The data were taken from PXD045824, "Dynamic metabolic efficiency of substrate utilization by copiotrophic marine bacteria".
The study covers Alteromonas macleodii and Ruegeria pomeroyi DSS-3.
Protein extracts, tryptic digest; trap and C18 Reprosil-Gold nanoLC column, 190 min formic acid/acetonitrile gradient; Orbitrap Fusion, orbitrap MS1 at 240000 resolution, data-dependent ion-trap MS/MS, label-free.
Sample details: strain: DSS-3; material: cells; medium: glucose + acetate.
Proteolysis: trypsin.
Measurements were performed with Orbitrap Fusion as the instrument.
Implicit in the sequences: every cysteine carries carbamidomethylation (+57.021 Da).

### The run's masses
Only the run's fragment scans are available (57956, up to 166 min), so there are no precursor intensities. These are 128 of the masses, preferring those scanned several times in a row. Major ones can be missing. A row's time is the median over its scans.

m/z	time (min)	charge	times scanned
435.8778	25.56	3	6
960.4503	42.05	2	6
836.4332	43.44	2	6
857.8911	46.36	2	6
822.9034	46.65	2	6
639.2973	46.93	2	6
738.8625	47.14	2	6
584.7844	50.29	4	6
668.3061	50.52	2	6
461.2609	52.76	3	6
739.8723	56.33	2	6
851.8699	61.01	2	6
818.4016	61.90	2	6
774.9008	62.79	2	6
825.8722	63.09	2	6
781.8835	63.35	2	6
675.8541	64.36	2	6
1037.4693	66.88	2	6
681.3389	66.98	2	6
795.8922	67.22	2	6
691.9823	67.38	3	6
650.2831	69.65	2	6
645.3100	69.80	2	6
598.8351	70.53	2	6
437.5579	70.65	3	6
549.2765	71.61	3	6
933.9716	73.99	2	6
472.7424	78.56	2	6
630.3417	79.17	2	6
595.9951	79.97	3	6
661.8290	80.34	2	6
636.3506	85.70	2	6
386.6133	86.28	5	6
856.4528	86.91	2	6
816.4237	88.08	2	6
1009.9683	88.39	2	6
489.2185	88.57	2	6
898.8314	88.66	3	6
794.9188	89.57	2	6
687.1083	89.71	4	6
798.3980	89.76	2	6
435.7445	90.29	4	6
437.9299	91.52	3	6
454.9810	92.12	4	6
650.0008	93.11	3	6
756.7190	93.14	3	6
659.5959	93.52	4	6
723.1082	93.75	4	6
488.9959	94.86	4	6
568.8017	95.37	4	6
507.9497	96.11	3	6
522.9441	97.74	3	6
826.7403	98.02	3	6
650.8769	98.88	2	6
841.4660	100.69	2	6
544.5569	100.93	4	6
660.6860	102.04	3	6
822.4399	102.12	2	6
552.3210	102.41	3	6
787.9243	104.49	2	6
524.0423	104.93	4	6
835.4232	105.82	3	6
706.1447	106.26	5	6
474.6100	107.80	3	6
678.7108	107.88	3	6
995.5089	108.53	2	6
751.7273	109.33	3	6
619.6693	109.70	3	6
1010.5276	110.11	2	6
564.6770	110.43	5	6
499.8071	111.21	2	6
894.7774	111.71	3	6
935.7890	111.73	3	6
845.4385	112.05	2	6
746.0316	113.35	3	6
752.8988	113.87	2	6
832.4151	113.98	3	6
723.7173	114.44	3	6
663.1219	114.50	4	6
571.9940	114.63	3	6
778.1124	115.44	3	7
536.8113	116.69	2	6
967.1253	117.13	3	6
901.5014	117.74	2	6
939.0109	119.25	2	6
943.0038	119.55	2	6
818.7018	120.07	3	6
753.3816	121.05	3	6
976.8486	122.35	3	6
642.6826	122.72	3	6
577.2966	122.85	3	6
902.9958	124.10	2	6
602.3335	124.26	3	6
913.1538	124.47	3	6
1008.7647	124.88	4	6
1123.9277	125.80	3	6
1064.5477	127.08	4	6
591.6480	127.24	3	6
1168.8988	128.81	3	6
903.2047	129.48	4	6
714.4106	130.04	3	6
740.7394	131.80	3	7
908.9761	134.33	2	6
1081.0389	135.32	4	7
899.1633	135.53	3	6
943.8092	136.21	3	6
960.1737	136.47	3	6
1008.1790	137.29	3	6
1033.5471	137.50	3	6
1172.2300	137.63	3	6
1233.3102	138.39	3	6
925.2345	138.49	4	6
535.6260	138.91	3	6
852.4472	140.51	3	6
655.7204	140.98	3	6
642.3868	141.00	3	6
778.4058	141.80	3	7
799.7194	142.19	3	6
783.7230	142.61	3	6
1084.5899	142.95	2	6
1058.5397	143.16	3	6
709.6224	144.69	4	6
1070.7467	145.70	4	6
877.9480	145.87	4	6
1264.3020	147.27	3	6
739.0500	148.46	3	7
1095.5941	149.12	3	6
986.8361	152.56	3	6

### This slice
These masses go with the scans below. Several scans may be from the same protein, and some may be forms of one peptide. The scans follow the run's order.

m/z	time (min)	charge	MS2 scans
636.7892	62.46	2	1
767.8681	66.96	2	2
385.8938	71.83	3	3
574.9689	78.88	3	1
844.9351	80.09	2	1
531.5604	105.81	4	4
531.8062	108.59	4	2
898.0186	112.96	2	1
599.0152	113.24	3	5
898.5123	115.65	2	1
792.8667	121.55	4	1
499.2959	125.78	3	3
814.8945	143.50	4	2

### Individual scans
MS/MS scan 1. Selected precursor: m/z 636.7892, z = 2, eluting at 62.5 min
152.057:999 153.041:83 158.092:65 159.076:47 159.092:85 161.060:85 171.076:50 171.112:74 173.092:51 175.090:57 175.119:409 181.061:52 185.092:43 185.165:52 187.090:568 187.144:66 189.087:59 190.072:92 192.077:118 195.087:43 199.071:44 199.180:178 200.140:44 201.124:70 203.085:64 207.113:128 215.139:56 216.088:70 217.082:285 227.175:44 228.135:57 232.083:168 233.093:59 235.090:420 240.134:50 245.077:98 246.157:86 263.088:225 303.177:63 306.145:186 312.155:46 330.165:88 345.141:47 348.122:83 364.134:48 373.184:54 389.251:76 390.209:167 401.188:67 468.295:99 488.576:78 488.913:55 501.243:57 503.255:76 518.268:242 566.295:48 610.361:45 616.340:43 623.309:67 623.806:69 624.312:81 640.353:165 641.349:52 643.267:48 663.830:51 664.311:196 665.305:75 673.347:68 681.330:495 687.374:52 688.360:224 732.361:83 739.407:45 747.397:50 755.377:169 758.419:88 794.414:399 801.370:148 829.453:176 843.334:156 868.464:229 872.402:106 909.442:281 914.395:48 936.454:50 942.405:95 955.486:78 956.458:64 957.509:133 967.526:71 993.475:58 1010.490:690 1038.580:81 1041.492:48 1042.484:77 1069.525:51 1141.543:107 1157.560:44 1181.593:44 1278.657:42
Ranked matches: {"MMTDLYQSQR": 0.99}
Source protein: Cell division protein FtsA (ftsA, Q5LU55)
Labelled peaks: y1-NH3 (158.092) | y1 (175.119) | a2 (235.090) | b2-H2O (245.077) | b2 (263.088) | y2 (303.177) | internal TDL-H2O (312.155) | internal TDL (330.165) | internal MTD (348.122) | b3 (364.134) | y3-NH3 (373.184) | y3 (390.209) | y4-NH3 (501.243) | y4 (518.268) | y5-NH3 (664.311) | y5 (681.330) | y6 (794.414) | y7 (909.442) | y8 (1010.490)
Probably co-isolated: TDAGVHGLGQVAHCDLTR (3+), giving b2 (217.082) | b4 (345.141) | y3 (389.251) | y6 (801.370) | y7 (872.402) | b10 (936.454)

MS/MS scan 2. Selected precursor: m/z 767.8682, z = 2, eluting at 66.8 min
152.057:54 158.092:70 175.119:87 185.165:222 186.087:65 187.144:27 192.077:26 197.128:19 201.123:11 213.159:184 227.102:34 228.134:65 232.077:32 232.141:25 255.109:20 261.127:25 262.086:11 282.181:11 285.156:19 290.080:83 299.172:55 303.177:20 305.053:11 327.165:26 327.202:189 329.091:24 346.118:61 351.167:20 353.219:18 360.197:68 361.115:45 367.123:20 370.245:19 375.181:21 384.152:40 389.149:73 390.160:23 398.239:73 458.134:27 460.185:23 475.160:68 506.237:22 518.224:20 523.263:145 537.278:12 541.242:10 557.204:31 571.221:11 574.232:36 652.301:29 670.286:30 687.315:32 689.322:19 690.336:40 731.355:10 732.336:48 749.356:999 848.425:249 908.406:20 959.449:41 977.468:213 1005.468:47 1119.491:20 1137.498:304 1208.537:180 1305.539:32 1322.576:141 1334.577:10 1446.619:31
Ranked matches: {"VLNACEVPEYGAGR": 0.99}
Source protein: Cell division protein FtsA (ftsA, Q5LU55)
Labelled peaks: y1-NH3 (158.092) | y1 (175.119) | a2 (185.165) | internal NA (186.087) | internal VP (197.128) | b2 (213.159) | internal PE (227.102) | internal LN (228.134) | y2 (232.141) | internal CE-CO (262.086) | internal CE (290.080) | internal LNA (299.172) | y3 (303.177) | b3 (327.202) | internal NAC (346.118) | y4 (360.197) | internal ACE (361.115) | a4 (370.245) | y7^2 (375.181) | internal CEV (389.149) | b4 (398.239) | internal ACEV (460.185) | internal NACE (475.160) | y5-NH3 (506.237) | internal PEYGA (518.224) | y5 (523.263) | b5-NH3 (541.242) | y6 (652.301) | b6-NH3 (670.286) | b6 (687.315) | y7-NH3 (732.336) | y7 (749.356) | y8 (848.425) | y9-H2O (959.449) | y9 (977.468) | y10-H2O (1119.491) | y10 (1137.498) | y11 (1208.537) | y12-NH3 (1305.539) | y12 (1322.576)

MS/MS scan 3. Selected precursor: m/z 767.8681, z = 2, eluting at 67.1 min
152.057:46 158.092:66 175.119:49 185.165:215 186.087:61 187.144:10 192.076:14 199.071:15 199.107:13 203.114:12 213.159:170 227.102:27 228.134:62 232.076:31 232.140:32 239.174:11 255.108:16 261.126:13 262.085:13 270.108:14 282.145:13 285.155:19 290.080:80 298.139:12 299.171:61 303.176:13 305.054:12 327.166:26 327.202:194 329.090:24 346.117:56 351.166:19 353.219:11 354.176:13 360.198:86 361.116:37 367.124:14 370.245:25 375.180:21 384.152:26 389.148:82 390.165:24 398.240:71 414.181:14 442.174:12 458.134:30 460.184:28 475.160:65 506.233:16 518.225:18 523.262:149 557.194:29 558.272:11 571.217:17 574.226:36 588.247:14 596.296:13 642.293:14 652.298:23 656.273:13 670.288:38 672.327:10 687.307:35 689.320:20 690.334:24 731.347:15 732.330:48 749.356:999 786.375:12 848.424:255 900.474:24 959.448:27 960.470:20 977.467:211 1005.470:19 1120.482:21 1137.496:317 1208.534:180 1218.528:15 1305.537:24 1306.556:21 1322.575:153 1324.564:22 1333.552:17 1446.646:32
The same precursor as scan 2 and at about the same time. The peaks in common include that scan's y6, y7, y7^2, y8, y9, y10, y11 and y12.
Ranked matches: {"VLNACEVPEYGAGR": 0.99}
Source protein: Cell division protein FtsA (ftsA, Q5LU55)
Labelled peaks: y1-NH3 (158.092) | y1 (175.119) | a2 (185.165) | internal NA (186.087) | internal PE-CO (199.107) | b2 (213.159) | internal PE (227.102) | internal LN (228.134) | internal AC (232.076) | y2 (232.140) | internal CE-CO (262.085) | internal CE (290.080) | internal LNA (299.171) | y3 (303.176) | b3 (327.202) | internal NAC (346.117) | y4 (360.198) | internal ACE (361.116) | a4 (370.245) | y7^2 (375.180) | internal CEV (389.148) | internal PEY (390.165) | b4 (398.240) | internal ACEV (460.184) | internal NACE (475.160) | y5-NH3 (506.233) | internal PEYGA (518.225) | y5 (523.262) | b5 (558.272) | y6 (652.298) | b6-NH3 (670.288) | b6 (687.307) | y7-H2O (731.347) | y7-NH3 (732.330) | y7 (749.356) | b7 (786.375) | y8 (848.424) | y9-H2O (959.448) | y9 (977.467) | y10 (1137.496) | y11 (1208.534) | y12 (1322.575)

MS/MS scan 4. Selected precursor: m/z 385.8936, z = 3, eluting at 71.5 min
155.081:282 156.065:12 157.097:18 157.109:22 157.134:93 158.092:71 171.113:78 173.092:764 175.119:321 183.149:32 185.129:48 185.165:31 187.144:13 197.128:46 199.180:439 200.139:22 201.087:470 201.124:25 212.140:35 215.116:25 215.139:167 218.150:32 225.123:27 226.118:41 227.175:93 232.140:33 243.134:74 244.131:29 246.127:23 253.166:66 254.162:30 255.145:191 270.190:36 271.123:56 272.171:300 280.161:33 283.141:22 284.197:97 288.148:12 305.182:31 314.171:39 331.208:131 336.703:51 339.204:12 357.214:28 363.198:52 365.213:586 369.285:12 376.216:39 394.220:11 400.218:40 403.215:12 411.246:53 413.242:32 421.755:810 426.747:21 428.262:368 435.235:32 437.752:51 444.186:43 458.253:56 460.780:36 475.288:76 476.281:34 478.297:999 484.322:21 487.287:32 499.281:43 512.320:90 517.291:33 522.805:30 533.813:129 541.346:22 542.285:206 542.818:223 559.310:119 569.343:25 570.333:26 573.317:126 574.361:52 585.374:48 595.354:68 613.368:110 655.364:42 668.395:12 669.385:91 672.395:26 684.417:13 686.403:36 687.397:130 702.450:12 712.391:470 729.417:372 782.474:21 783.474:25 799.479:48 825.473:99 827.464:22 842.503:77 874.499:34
Ranked matches: {"AELIGIMRPR": 0.99}
Source protein: Cell division protein FtsA (ftsA, Q5LU55)
Labelled peaks: y1-H2O (157.109) | y1-NH3 (158.092) | internal IG (171.113) | a2 (173.092) | y1 (175.119) | internal LI-CO (199.180) | b2 (201.087) | internal EL-CO (215.139) | internal EL-H2O (225.123) | internal LI (227.175) | internal EL (243.134) | y2-H2O (254.162) | y2-NH3 (255.145) | y2 (272.171) | y4^2 (280.161) | internal LIG (284.197) | internal MR (288.148) | b3 (314.171) | y5^2 (336.703) | y6^2 (365.213) | y3-NH3 (411.246) | y7-NH3^2 (413.242) | y7^2 (421.755) | internal GIMR (458.253) | y8^2 (478.297) | y9-H2O^2 (533.813) | y4-NH3 (542.285) | y9^2 (542.818) | y4 (559.310) | y5-NH3 (655.364) | y5 (672.395) | y6-NH3 (712.391) | y6 (729.417) | y7-NH3 (825.473) | y7 (842.503)

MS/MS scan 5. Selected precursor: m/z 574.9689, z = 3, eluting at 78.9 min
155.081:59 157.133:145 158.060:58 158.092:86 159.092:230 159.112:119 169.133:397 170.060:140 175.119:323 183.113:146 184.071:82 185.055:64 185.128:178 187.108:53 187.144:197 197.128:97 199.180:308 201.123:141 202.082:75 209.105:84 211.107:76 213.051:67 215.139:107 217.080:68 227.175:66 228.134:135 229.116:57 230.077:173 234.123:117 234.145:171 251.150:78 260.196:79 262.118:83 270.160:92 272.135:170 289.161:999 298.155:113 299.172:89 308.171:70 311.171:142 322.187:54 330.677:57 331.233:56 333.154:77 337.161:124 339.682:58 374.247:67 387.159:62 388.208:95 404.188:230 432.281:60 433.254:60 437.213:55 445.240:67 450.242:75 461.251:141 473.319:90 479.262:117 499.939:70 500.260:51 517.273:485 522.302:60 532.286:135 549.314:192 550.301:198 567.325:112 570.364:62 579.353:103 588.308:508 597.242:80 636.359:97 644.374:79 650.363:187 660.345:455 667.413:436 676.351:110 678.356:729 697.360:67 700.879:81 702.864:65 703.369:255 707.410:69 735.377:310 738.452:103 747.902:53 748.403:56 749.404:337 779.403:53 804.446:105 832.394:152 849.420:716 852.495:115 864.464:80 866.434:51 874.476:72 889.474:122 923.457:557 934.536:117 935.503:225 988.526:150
Ranked matches: {"EVLHAQPVNFALDNR": 0.99}
Source protein: Cell division protein FtsA (ftsA, Q5LU55)
Labelled peaks: internal AL-CO (157.133) | y1-NH3 (158.092) | internal PV-CO (169.133) | y1 (175.119) | internal AL (185.128) | internal PV (197.128) | a2 (201.123) | internal HA (209.105) | b2-H2O (211.107) | b2 (229.116) | internal NF-CO (234.123) | internal LH (251.150) | internal NF (262.118) | y2-NH3 (272.135) | y2 (289.161) | internal PVN (311.171) | internal LHA (322.187) | b6-H2O^2 (330.677) | internal NFA (333.154) | internal HAQ (337.161) | b6^2 (339.682) | y3-NH3 (387.159) | b7^2 (388.208) | y3 (404.188) | internal LHAQ (450.242) | b4-H2O (461.251) | b4 (479.262) | y4 (517.273) | a5 (522.302) | b5-H2O (532.286) | b5 (550.301) | y5 (588.308) | a6 (650.363) | b6-H2O (660.345) | b6 (678.356) | y6 (735.377) | y7-NH3 (832.394) | y7 (849.420) | b8 (874.476) | b9 (988.526)
Probably co-isolated: NDGPYDKGGIQFTALK (3+), giving b2 (230.077) | y2 (260.196) | y3 (331.233) | y4 (432.281) | y5 (579.353) | y6 (707.410) | y9 (934.536)

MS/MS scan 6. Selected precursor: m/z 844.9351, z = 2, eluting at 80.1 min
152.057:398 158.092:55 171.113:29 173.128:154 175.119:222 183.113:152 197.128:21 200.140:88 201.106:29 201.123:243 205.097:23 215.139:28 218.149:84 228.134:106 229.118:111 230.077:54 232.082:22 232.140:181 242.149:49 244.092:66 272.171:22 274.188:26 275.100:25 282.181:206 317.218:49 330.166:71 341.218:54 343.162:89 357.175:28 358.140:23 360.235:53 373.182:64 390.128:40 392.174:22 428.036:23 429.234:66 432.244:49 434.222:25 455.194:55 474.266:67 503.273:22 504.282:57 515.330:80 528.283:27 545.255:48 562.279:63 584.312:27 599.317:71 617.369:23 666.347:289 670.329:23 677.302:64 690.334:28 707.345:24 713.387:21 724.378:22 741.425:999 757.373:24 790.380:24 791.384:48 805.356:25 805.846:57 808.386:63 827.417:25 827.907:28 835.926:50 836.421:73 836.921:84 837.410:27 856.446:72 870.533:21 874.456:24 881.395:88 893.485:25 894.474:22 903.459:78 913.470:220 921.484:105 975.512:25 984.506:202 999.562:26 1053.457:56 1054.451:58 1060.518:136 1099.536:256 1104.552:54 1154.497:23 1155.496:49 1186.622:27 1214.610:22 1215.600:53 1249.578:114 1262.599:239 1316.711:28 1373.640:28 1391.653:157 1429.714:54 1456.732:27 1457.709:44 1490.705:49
Ranked matches: {"LQDARETALSELEGR at M+1": 0.90}
Labelled peaks: y1-NH3 (158.092) | y1 (175.119) | y2 (232.140) | b2 (242.149) | b3 (357.175) | b8-H2O^2 (434.222) | y4 (474.266) | b5 (584.312) | y12^2 (666.347) | y6 (690.334) | b14^2 (757.373) | precursor-NH3^2 (835.926) | precursor-NH3^2 M+1 (836.421) | precursor-NH3^2 M+2 (836.921) | y8-H2O (856.446) | y8 (874.456) | y9 (975.512) | y10 (1104.552) | b11 (1214.610) | b13 (1456.732)
Probably co-isolated: VTVEYDAGDPEAGIVR (2+), giving b2 (201.123) | y2 (274.188) | b4 (429.234) | y5 (515.330) | y7 (741.425) | y9 (913.470) | y10 (984.506) | y11 (1099.536) | y12 (1262.599) | y14 (1490.705)

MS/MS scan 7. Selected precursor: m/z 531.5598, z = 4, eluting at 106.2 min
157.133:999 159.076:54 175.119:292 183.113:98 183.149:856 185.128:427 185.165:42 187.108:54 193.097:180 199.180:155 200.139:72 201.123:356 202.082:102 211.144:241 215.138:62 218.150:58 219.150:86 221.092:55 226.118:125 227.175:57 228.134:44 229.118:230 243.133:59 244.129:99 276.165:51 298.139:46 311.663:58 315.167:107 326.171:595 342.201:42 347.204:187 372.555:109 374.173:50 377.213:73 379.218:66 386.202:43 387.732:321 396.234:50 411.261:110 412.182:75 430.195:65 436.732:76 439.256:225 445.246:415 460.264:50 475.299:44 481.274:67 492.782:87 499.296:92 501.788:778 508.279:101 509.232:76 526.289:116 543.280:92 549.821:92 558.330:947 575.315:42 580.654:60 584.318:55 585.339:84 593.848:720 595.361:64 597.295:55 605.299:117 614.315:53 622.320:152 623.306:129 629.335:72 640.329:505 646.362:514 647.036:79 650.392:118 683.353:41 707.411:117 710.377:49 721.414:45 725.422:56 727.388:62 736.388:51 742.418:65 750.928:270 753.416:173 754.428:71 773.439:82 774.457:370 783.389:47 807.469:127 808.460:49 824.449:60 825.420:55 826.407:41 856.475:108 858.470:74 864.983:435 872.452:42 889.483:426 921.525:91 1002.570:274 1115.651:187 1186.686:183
Ranked matches: {"ALPIDLSNLALLDKNGKATR": 0.99}
Source protein: Large ribosomal subunit protein uL24 (rplX, Q5LW47)
Labelled peaks: a2 (157.133) | y1 (175.119) | internal LS-H2O (183.113) | internal LP-CO (183.149) | b2 (185.128) | internal LL-CO (199.180) | internal KA (200.139) | internal LS (201.123) | internal SN (202.082) | internal LP (211.144) | internal LL (227.175) | internal NL (228.134) | internal ID (229.118) | internal DK (244.129) | y2 (276.165) | internal LSN (315.167) | internal PID (326.171) | internal IDL (342.201) | y3 (347.204) | y10^3 (372.555) | y7-NH3^2 (379.218) | internal SNLA (386.202) | y7^2 (387.732) | y11^3 (396.234) | internal DLSN (430.195) | y8-NH3^2 (436.732) | internal LPID (439.256) | y8^2 (445.246) | y4 (475.299) | y9-H2O^2 (492.782) | y9^2 (501.788) | internal PIDLS (526.289) | y10-NH3^2 (549.821) | y10^2 (558.330) | y11-NH3^2 (585.339) | y11^2 (593.848) | y6-NH3 (629.335) | internal PIDLSN (640.329) | y6 (646.362) | y18^3 (647.036) | y12^2 (650.392) | y13^2 (707.411) | y14-NH3^2 (742.418) | y14^2 (750.928) | y7 (774.457) | y15^2 (807.469) | b8 (824.449) | y16-NH3^2 (856.475) | y16^2 (864.983) | y8-NH3 (872.452) | y8 (889.483) | y17^2 (921.525) | y9 (1002.570) | y10 (1115.651) | y11 (1186.686)

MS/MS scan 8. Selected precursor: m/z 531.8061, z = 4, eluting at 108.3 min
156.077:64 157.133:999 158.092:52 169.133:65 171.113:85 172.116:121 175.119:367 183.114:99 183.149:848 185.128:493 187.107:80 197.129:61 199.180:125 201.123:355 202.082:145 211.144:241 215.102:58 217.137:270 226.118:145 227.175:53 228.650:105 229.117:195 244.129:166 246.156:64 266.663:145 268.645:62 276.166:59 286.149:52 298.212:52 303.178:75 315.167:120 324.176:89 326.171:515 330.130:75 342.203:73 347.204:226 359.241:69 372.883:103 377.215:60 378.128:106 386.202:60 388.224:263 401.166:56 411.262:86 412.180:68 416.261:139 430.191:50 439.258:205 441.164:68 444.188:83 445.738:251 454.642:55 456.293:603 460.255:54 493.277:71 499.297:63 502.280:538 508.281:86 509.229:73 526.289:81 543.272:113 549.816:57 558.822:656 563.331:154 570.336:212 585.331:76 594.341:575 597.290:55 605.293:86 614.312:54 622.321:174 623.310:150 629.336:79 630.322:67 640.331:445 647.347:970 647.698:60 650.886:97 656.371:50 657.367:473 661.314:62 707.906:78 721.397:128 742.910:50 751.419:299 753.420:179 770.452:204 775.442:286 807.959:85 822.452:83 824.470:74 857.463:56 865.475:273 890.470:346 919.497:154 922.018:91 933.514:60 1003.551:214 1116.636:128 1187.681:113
Relative to scan 7, the neutral mass is about 0.99 Da heavier. Recurring here: that scan's b2, y1, y2 and y3. Shifted by that mass, divided by the ion's charge: that scan's y6 to 647.347, y7 to 775.442, y7^2 to 388.224, y8 to 890.470, y8^2 to 445.738.
Ranked matches: {"ALPIDLSNLALLDKN(+0.98)GKATR": 0.98}
Source protein: Large ribosomal subunit protein uL24 (rplX, Q5LW47)
Labelled peaks: a2 (157.133) | y1-NH3 (158.092) | y1 (175.119) | internal LS-H2O (183.114) | internal LP-CO (183.149) | b2 (185.128) | internal LL-CO (199.180) | internal LS (201.123) | internal SN (202.082) | internal LP (211.144) | internal LL (227.175) | internal ID (229.117) | internal DK (244.129) | y5^2 (266.663) | y2 (276.166) | internal LAL (298.212) | internal LSN (315.167) | y6^2 (324.176) | internal PID (326.171) | internal IDL (342.203) | y3 (347.204) | y10^3 (372.883) | internal SNLA (386.202) | y7^2 (388.224) | internal DLSN (430.191) | internal LPID (439.258) | y8^2 (445.738) | y9-H2O^2 (493.277) | y9^2 (502.280) | internal PIDLS (526.289) | y10-H2O^2 (549.816) | y10^2 (558.822) | y11-H2O^2 (585.331) | y11^2 (594.341) | y6-H2O (629.336) | y6-NH3 (630.322) | internal PIDLSN (640.331) | y6 (647.347) | y12^2 (650.886) | y13^2 (707.906) | y14-NH3^2 (742.910) | y14^2 (751.419) | y7 (775.442) | y15^2 (807.959) | y16^2 (865.475) | y8 (890.470) | y17^2 (922.018) | y9 (1003.551) | y10 (1116.636) | y11 (1187.681)

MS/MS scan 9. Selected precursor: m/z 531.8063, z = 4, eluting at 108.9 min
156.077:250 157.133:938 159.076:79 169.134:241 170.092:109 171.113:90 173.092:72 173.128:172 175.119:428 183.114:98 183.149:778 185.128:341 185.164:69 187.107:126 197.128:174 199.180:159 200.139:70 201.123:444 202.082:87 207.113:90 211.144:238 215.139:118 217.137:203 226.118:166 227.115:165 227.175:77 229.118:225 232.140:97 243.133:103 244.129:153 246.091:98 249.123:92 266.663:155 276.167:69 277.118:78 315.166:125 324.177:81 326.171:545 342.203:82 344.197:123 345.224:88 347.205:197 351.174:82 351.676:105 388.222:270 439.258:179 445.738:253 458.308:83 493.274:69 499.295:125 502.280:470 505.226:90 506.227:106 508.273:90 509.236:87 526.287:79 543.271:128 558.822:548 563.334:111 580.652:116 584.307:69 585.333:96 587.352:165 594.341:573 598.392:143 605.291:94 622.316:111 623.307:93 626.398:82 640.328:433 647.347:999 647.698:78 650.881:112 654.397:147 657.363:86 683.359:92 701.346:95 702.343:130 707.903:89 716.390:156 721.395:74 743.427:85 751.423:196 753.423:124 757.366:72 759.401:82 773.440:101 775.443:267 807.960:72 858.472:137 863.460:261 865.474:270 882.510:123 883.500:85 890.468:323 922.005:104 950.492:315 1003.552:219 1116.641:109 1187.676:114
Same precursor as scan 8. Shared peaks include scan 8's y10^2, y11, y11^2, y12^2, y13^2, y14^2, y15^2 and y16^2.
Ranked matches: {"ALPIDLSNLALLDKN(+0.98)GKATR": 0.98}
Source protein: Large ribosomal subunit protein uL24 (rplX, Q5LW47)
Labelled peaks: a2 (157.133) | internal AT (173.092) | internal LS-CO (173.128) | y1 (175.119) | internal LS-H2O (183.114) | internal LP-CO (183.149) | b2 (185.128) | internal LL-CO (199.180) | internal KA (200.139) | internal LS (201.123) | internal SN (202.082) | internal LP (211.144) | internal LL (227.175) | internal ID (229.118) | internal DK (244.129) | y5^2 (266.663) | y2 (276.167) | internal LSN (315.166) | y6^2 (324.177) | internal PID (326.171) | internal IDL (342.203) | y3 (347.205) | y7^2 (388.222) | internal LPID (439.258) | y8^2 (445.738) | y9-H2O^2 (493.274) | y9^2 (502.280) | internal PIDLS (526.287) | y10^2 (558.822) | y11-H2O^2 (585.333) | y11^2 (594.341) | internal PIDLSN (640.328) | y6 (647.347) | y12^2 (650.881) | y13^2 (707.903) | y14^2 (751.423) | y7 (775.443) | y15^2 (807.960) | y16^2 (865.474) | y8 (890.468) | y9 (1003.552) | y10 (1116.641) | y11 (1187.676)

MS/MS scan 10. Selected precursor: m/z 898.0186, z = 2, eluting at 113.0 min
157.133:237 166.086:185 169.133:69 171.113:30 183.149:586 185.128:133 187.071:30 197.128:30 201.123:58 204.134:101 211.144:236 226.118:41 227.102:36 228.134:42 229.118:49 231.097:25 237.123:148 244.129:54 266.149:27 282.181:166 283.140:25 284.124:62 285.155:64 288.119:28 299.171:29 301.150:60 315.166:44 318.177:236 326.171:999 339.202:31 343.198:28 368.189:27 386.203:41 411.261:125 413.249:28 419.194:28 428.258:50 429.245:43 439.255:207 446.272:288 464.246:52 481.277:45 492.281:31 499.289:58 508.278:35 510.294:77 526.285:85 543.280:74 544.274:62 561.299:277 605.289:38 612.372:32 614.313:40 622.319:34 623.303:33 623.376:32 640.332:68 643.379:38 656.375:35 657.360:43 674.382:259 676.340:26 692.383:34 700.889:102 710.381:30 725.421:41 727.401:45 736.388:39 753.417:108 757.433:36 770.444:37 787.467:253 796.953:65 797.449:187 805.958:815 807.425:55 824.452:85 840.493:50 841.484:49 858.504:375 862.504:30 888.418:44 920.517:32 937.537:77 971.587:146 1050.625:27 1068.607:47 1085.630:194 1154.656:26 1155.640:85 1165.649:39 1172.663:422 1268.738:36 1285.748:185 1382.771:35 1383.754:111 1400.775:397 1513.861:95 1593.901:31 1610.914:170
Compared with scan 7, the neutral mass is about 328.19 Da lighter. The peaks in common include scan 7's b2 and b8. Moved by the same mass: scan 7's y6 to 318.177 (y3 here), y7 to 446.272 (y4 here), y8 to 561.299 (y5 here), y9 to 674.382 (y6 here), y10 to 787.467 (y7 here).
Ranked matches: {"ALPIDLSNLALLDKNGK": 0.99}
Source protein: Large ribosomal subunit protein uL24 (rplX, Q5LW47)
Labelled peaks: a2 (157.133) | internal LP-CO (183.149) | b2 (185.128) | internal LS (201.123) | y2 (204.134) | internal LP (211.144) | internal NL (228.134) | internal ID (229.118) | internal DK (244.129) | b3 (282.181) | internal NLA (299.171) | y3-NH3 (301.150) | internal LSN (315.166) | y3 (318.177) | internal PID (326.171) | internal SNLA (386.203) | y4-H2O (428.258) | y4-NH3 (429.245) | internal LPID (439.255) | y4 (446.272) | b5-H2O (492.281) | b5 (510.294) | internal PIDLS (526.285) | y5-NH3 (544.274) | y5 (561.299) | b6 (623.376) | internal PIDLSN (640.332) | y12^2 (643.379) | y6-H2O (656.375) | y6-NH3 (657.360) | y6 (674.382) | y13-NH3^2 (692.383) | y13^2 (700.889) | y14^2 (757.433) | y7-NH3 (770.444) | y7 (787.467) | y15-H2O^2 (796.953) | y15-NH3^2 (797.449) | y15^2 (805.958) | b8-NH3 (807.425) | b8 (824.452) | y8-H2O (840.493) | y8-NH3 (841.484) | y8 (858.504) | y16^2 (862.504) | b9-NH3 (920.517) | b9 (937.537) | y9 (971.587) | y10-NH3 (1068.607) | y10 (1085.630) | y11-H2O (1154.656) | y11-NH3 (1155.640) | y11 (1172.663) | y12 (1285.748) | y13-H2O (1382.771) | y13-NH3 (1383.754) | y13 (1400.775) | y14 (1513.861) | y15 (1610.914)

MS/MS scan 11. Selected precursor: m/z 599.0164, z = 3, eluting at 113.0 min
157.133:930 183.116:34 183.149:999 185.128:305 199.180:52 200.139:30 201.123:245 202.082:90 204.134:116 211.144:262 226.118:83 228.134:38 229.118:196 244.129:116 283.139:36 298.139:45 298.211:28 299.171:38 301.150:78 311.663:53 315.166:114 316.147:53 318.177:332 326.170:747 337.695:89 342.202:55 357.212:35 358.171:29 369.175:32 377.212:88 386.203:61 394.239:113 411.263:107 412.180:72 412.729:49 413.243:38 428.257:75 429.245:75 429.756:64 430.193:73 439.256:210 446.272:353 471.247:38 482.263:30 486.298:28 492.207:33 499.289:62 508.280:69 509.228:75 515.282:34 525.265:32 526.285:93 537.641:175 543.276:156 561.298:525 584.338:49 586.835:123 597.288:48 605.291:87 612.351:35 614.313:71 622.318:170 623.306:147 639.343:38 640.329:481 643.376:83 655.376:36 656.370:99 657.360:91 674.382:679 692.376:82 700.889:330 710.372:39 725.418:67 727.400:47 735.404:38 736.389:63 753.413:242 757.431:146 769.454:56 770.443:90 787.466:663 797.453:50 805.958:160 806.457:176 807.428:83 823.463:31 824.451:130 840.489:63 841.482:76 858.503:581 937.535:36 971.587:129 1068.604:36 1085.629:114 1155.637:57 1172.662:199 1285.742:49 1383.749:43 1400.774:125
The same neutral mass as scan 10, at another charge and at about the same time. The peaks in common include that scan's y10, y11, y12, y12^2, y13, y13^2, y14^2 and y15^2.
Ranked matches: {"ALPIDLSNLALLDKNGK": 0.99}
Source protein: Large ribosomal subunit protein uL24 (rplX, Q5LW47)
Labelled peaks: a2 (157.133) | internal LP-CO (183.149) | b2 (185.128) | internal NL-CO (200.139) | internal LS (201.123) | internal SN (202.082) | y2 (204.134) | internal LP (211.144) | internal NL (228.134) | internal ID (229.118) | internal DK (244.129) | internal DLS-H2O (298.139) | internal LAL (298.211) | internal NLA (299.171) | y3-NH3 (301.150) | internal LSN (315.166) | internal DLS (316.147) | y3 (318.177) | internal PID (326.170) | y6^2 (337.695) | internal IDL (342.202) | internal LDK (357.212) | internal DKN (358.171) | internal SNLA (386.203) | y7^2 (394.239) | y4-H2O (428.257) | y4-NH3 (429.245) | y8^2 (429.756) | internal DLSN (430.193) | internal LPID (439.256) | y4 (446.272) | y9^2 (486.298) | internal PIDLS (526.285) | y15^3 (537.641) | y5 (561.298) | y11^2 (586.835) | internal PIDLSN (640.329) | y12^2 (643.376) | y6-H2O (656.370) | y6-NH3 (657.360) | y6 (674.382) | y13-NH3^2 (692.376) | y13^2 (700.889) | y14^2 (757.431) | y7-H2O (769.454) | y7-NH3 (770.443) | y7 (787.466) | y15^2 (805.958) | y15^2 M+1 (806.457) | b8-NH3 (807.428) | b8 (824.451) | y8-H2O (840.489) | y8-NH3 (841.482) | y8 (858.503) | b9 (937.535) | y9 (971.587) | y10-NH3 (1068.604) | y10 (1085.629) | y11-NH3 (1155.637) | y11 (1172.662) | y12 (1285.742) | y13-NH3 (1383.749) | y13 (1400.774)

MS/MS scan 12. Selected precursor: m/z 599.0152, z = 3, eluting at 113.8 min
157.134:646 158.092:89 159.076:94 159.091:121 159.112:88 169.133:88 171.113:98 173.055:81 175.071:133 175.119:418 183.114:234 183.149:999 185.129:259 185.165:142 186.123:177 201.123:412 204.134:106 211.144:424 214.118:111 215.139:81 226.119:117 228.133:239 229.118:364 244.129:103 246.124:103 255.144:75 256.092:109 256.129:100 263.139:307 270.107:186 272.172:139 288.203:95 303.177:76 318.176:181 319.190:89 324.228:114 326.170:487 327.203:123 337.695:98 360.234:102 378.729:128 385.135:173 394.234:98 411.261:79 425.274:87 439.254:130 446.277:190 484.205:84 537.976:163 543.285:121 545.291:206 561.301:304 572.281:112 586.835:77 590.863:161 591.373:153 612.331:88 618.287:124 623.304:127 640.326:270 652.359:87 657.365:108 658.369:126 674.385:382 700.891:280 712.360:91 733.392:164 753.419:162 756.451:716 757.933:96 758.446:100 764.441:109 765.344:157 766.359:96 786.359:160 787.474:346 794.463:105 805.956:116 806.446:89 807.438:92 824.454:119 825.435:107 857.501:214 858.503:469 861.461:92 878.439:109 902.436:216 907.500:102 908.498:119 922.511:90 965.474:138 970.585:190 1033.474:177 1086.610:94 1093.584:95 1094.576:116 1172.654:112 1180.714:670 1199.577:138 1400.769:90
The same neutral mass as scan 10, at another charge. Recurring here: scan 10's y5, y6, y7, y8, y11, y13, y13^2 and y15^2.
Ranked matches: {"ALPIDLSNLALLDKNGK": 0.99}
Source protein: Large ribosomal subunit protein uL24 (rplX, Q5LW47)
Labelled peaks: a2 (157.134) | b2 (185.129) | y2-H2O (186.123) | y2 (204.134) | y3 (318.176) | internal LPI (324.228) | internal PID (326.170) | y6^2 (337.695) | y7^2 (394.234) | internal LPID (439.254) | y4 (446.277) | y5-H2O (543.285) | y5 (561.301) | y11^2 (586.835) | internal PIDLSN (640.326) | y6-NH3 (657.365) | y6 (674.385) | y13^2 (700.891) | y7 (787.474) | y15^2 (805.956) | b8-H2O (806.446) | b8-NH3 (807.438) | b8 (824.454) | y8 (858.503) | y11 (1172.654) | y13 (1400.769)

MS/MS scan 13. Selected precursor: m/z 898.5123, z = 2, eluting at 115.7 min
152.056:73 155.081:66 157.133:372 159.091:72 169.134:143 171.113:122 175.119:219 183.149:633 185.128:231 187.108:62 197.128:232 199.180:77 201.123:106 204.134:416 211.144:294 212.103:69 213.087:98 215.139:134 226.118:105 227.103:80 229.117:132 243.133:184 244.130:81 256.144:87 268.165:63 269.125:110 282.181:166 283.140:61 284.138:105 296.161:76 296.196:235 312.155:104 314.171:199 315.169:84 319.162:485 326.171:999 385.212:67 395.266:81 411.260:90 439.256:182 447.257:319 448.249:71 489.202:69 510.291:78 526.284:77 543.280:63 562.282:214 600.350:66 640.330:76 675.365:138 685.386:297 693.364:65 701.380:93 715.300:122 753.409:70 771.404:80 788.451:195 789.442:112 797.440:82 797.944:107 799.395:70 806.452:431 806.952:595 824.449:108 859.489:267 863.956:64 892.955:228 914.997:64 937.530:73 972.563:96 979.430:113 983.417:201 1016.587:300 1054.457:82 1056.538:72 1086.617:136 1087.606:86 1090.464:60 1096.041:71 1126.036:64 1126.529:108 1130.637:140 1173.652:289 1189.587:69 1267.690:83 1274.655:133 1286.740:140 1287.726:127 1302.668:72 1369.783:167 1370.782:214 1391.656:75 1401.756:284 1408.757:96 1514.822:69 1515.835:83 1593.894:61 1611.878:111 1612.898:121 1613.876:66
Relative to scan 11, this peptide measures about 0.98 Da heavier. Recurring here: scan 11's b2, b8, b9 and y2. Shifted by that mass: that scan's y3 to 319.162, y4 to 447.257, y5 to 562.282, y6 to 675.365, y7 to 788.451.
Ranked matches: {"ALPIDLSNLALLDKN(+0.98)GK": 0.99}
Source protein: Large ribosomal subunit protein uL24 (rplX, Q5LW47)
Labelled peaks: a2 (157.133) | b2 (185.128) | y2-NH3 (187.108) | y2 (204.134) | b3 (282.181) | internal LSN (315.169) | y3 (319.162) | internal PID (326.171) | b4 (395.266) | internal LPID (439.256) | y4 (447.257) | b5 (510.291) | internal PIDLS (526.284) | y5 (562.282) | internal PIDLSN (640.330) | y6 (675.365) | y13^2 (701.380) | y7 (788.451) | y15-H2O^2 (797.440) | y15-NH3^2 (797.944) | y15^2 (806.452) | y15^2 M+1 (806.952) | b8 (824.449) | y8 (859.489) | b9 (937.530) | y9 (972.563) | y10 (1086.617) | y11 (1173.652) | y12 (1286.740) | y13 (1401.756) | y15-H2O (1593.894) | y15 (1611.878)

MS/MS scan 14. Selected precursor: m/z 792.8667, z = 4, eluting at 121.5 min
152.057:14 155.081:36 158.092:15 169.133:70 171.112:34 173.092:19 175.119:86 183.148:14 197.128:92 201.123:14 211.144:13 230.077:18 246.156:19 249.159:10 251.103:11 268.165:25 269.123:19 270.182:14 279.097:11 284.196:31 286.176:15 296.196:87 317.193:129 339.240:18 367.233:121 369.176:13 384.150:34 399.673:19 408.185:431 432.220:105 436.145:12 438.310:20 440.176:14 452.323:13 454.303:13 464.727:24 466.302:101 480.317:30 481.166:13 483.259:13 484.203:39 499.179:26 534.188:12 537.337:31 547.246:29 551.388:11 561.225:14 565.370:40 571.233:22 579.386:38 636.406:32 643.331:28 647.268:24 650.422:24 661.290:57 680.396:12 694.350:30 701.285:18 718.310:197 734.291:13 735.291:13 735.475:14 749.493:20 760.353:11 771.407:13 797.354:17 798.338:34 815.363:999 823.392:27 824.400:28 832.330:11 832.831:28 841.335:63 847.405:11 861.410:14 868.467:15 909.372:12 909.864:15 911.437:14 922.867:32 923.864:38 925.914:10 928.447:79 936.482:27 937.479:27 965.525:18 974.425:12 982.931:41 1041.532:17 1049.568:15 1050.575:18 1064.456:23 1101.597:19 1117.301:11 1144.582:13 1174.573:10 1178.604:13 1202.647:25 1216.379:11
Ranked matches: no peptide assigned

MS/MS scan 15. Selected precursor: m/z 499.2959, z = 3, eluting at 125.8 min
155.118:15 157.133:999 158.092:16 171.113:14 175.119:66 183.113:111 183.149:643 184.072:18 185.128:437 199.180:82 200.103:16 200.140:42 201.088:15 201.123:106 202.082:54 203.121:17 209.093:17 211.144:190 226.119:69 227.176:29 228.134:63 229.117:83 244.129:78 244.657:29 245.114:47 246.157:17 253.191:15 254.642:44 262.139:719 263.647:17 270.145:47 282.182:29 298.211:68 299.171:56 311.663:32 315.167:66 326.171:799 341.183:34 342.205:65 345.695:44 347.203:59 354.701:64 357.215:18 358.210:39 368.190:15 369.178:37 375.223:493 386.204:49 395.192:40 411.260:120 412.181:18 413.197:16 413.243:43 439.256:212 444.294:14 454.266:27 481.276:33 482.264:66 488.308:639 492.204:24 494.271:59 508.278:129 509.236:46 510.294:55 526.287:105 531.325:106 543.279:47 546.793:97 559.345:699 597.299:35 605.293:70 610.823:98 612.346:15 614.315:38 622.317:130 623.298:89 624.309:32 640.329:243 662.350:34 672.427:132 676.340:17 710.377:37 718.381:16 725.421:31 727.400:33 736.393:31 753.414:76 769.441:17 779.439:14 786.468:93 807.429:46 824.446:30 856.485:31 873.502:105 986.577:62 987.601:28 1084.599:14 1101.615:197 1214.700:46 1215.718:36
Compared with scan 10, this peptide measures about 299.16 Da lighter. Shared peaks include that scan's b2, b3, b5 and b8. Moved by the same mass: that scan's y5 to 262.139 (y2 here), y6 to 375.223 (y3 here), y7 to 488.308 (y4 here), y8 to 559.345 (y5 here), y9 to 672.427 (y6 here).
Ranked matches: {"ALPIDLSNLALLDK": 0.99}
Source protein: Large ribosomal subunit protein uL24 (rplX, Q5LW47)
Labelled peaks: a2 (157.133) | internal LS-H2O (183.113) | internal LP-CO (183.149) | internal SN-H2O (184.072) | b2 (185.128) | internal LL-CO (199.180) | internal NL-CO (200.140) | internal LS (201.123) | internal SN (202.082) | internal LP (211.144) | internal LL (227.176) | internal NL (228.134) | internal ID (229.117) | y2-H2O (244.129) | y4^2 (244.657) | y2-NH3 (245.114) | y2 (262.139) | b3 (282.182) | internal LAL (298.211) | internal NLA (299.171) | internal LSN (315.167) | internal PID (326.171) | internal IDL (342.205) | y3-H2O (357.215) | y3 (375.223) | internal SNLA (386.204) | internal LPID (439.256) | y4 (488.308) | b5 (510.294) | internal PIDLS (526.287) | y5 (559.345) | internal PIDLSN (640.329) | y6 (672.427) | y7-NH3 (769.441) | y7 (786.468) | b8-NH3 (807.429) | b8 (824.446) | y8-NH3 (856.485) | y8 (873.502) | y9 (986.577) | y10-NH3 (1084.599) | y10 (1101.615) | y11 (1214.700)

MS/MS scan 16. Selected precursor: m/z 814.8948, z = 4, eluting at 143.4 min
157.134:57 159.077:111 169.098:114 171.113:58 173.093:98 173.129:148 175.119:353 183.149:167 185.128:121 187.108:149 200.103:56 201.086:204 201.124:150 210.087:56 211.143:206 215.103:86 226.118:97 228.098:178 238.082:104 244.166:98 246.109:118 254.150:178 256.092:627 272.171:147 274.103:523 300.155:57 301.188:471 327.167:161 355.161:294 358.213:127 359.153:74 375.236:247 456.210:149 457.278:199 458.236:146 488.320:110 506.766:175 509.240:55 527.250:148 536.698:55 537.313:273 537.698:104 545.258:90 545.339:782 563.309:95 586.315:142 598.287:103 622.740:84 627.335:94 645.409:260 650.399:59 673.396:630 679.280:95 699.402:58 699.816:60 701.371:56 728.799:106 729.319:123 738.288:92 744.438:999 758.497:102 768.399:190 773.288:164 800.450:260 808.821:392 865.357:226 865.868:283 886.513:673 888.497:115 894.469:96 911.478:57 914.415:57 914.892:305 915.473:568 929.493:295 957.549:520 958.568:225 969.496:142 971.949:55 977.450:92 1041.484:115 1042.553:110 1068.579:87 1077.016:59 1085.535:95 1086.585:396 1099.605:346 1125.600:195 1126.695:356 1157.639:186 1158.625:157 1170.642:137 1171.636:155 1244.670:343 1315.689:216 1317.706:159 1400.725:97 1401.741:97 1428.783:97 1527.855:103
Ranked matches: no reliable match

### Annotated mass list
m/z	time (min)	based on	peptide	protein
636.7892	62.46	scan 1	MMTDLYQSQR	ftsA
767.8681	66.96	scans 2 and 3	VLNACEVPEYGAGR	ftsA
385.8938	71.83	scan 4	AELIGIMRPR	ftsA
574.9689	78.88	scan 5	EVLHAQPVNFALDNR	ftsA
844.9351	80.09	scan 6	LQDARETALSELEGR at M+1	-
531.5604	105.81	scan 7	ALPIDLSNLALLDKNGKATR	rplX
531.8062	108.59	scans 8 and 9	ALPIDLSNLALLDKN(+0.98)GKATR	rplX
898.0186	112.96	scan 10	ALPIDLSNLALLDKNGK	rplX
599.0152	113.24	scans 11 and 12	ALPIDLSNLALLDKNGK	rplX
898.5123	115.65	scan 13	ALPIDLSNLALLDKN(+0.98)GK	rplX
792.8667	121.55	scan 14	not assigned	-
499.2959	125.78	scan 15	ALPIDLSNLALLDK	rplX
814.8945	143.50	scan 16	not assigned	-

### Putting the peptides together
- Scans 1, 2, 3, 4 and 5: 4 peptides of Cell division protein FtsA (ftsA, Q5LU55). These scans cover residues 1-10, 142-170 and 324-333 of its 445 residues.
- Scans 7, 8, 9, 10, 11, 12, 13 and 15: 3 peptides of Large ribosomal subunit protein uL24 (rplX, Q5LW47). These scans cover residues 61-80 of its 103 residues.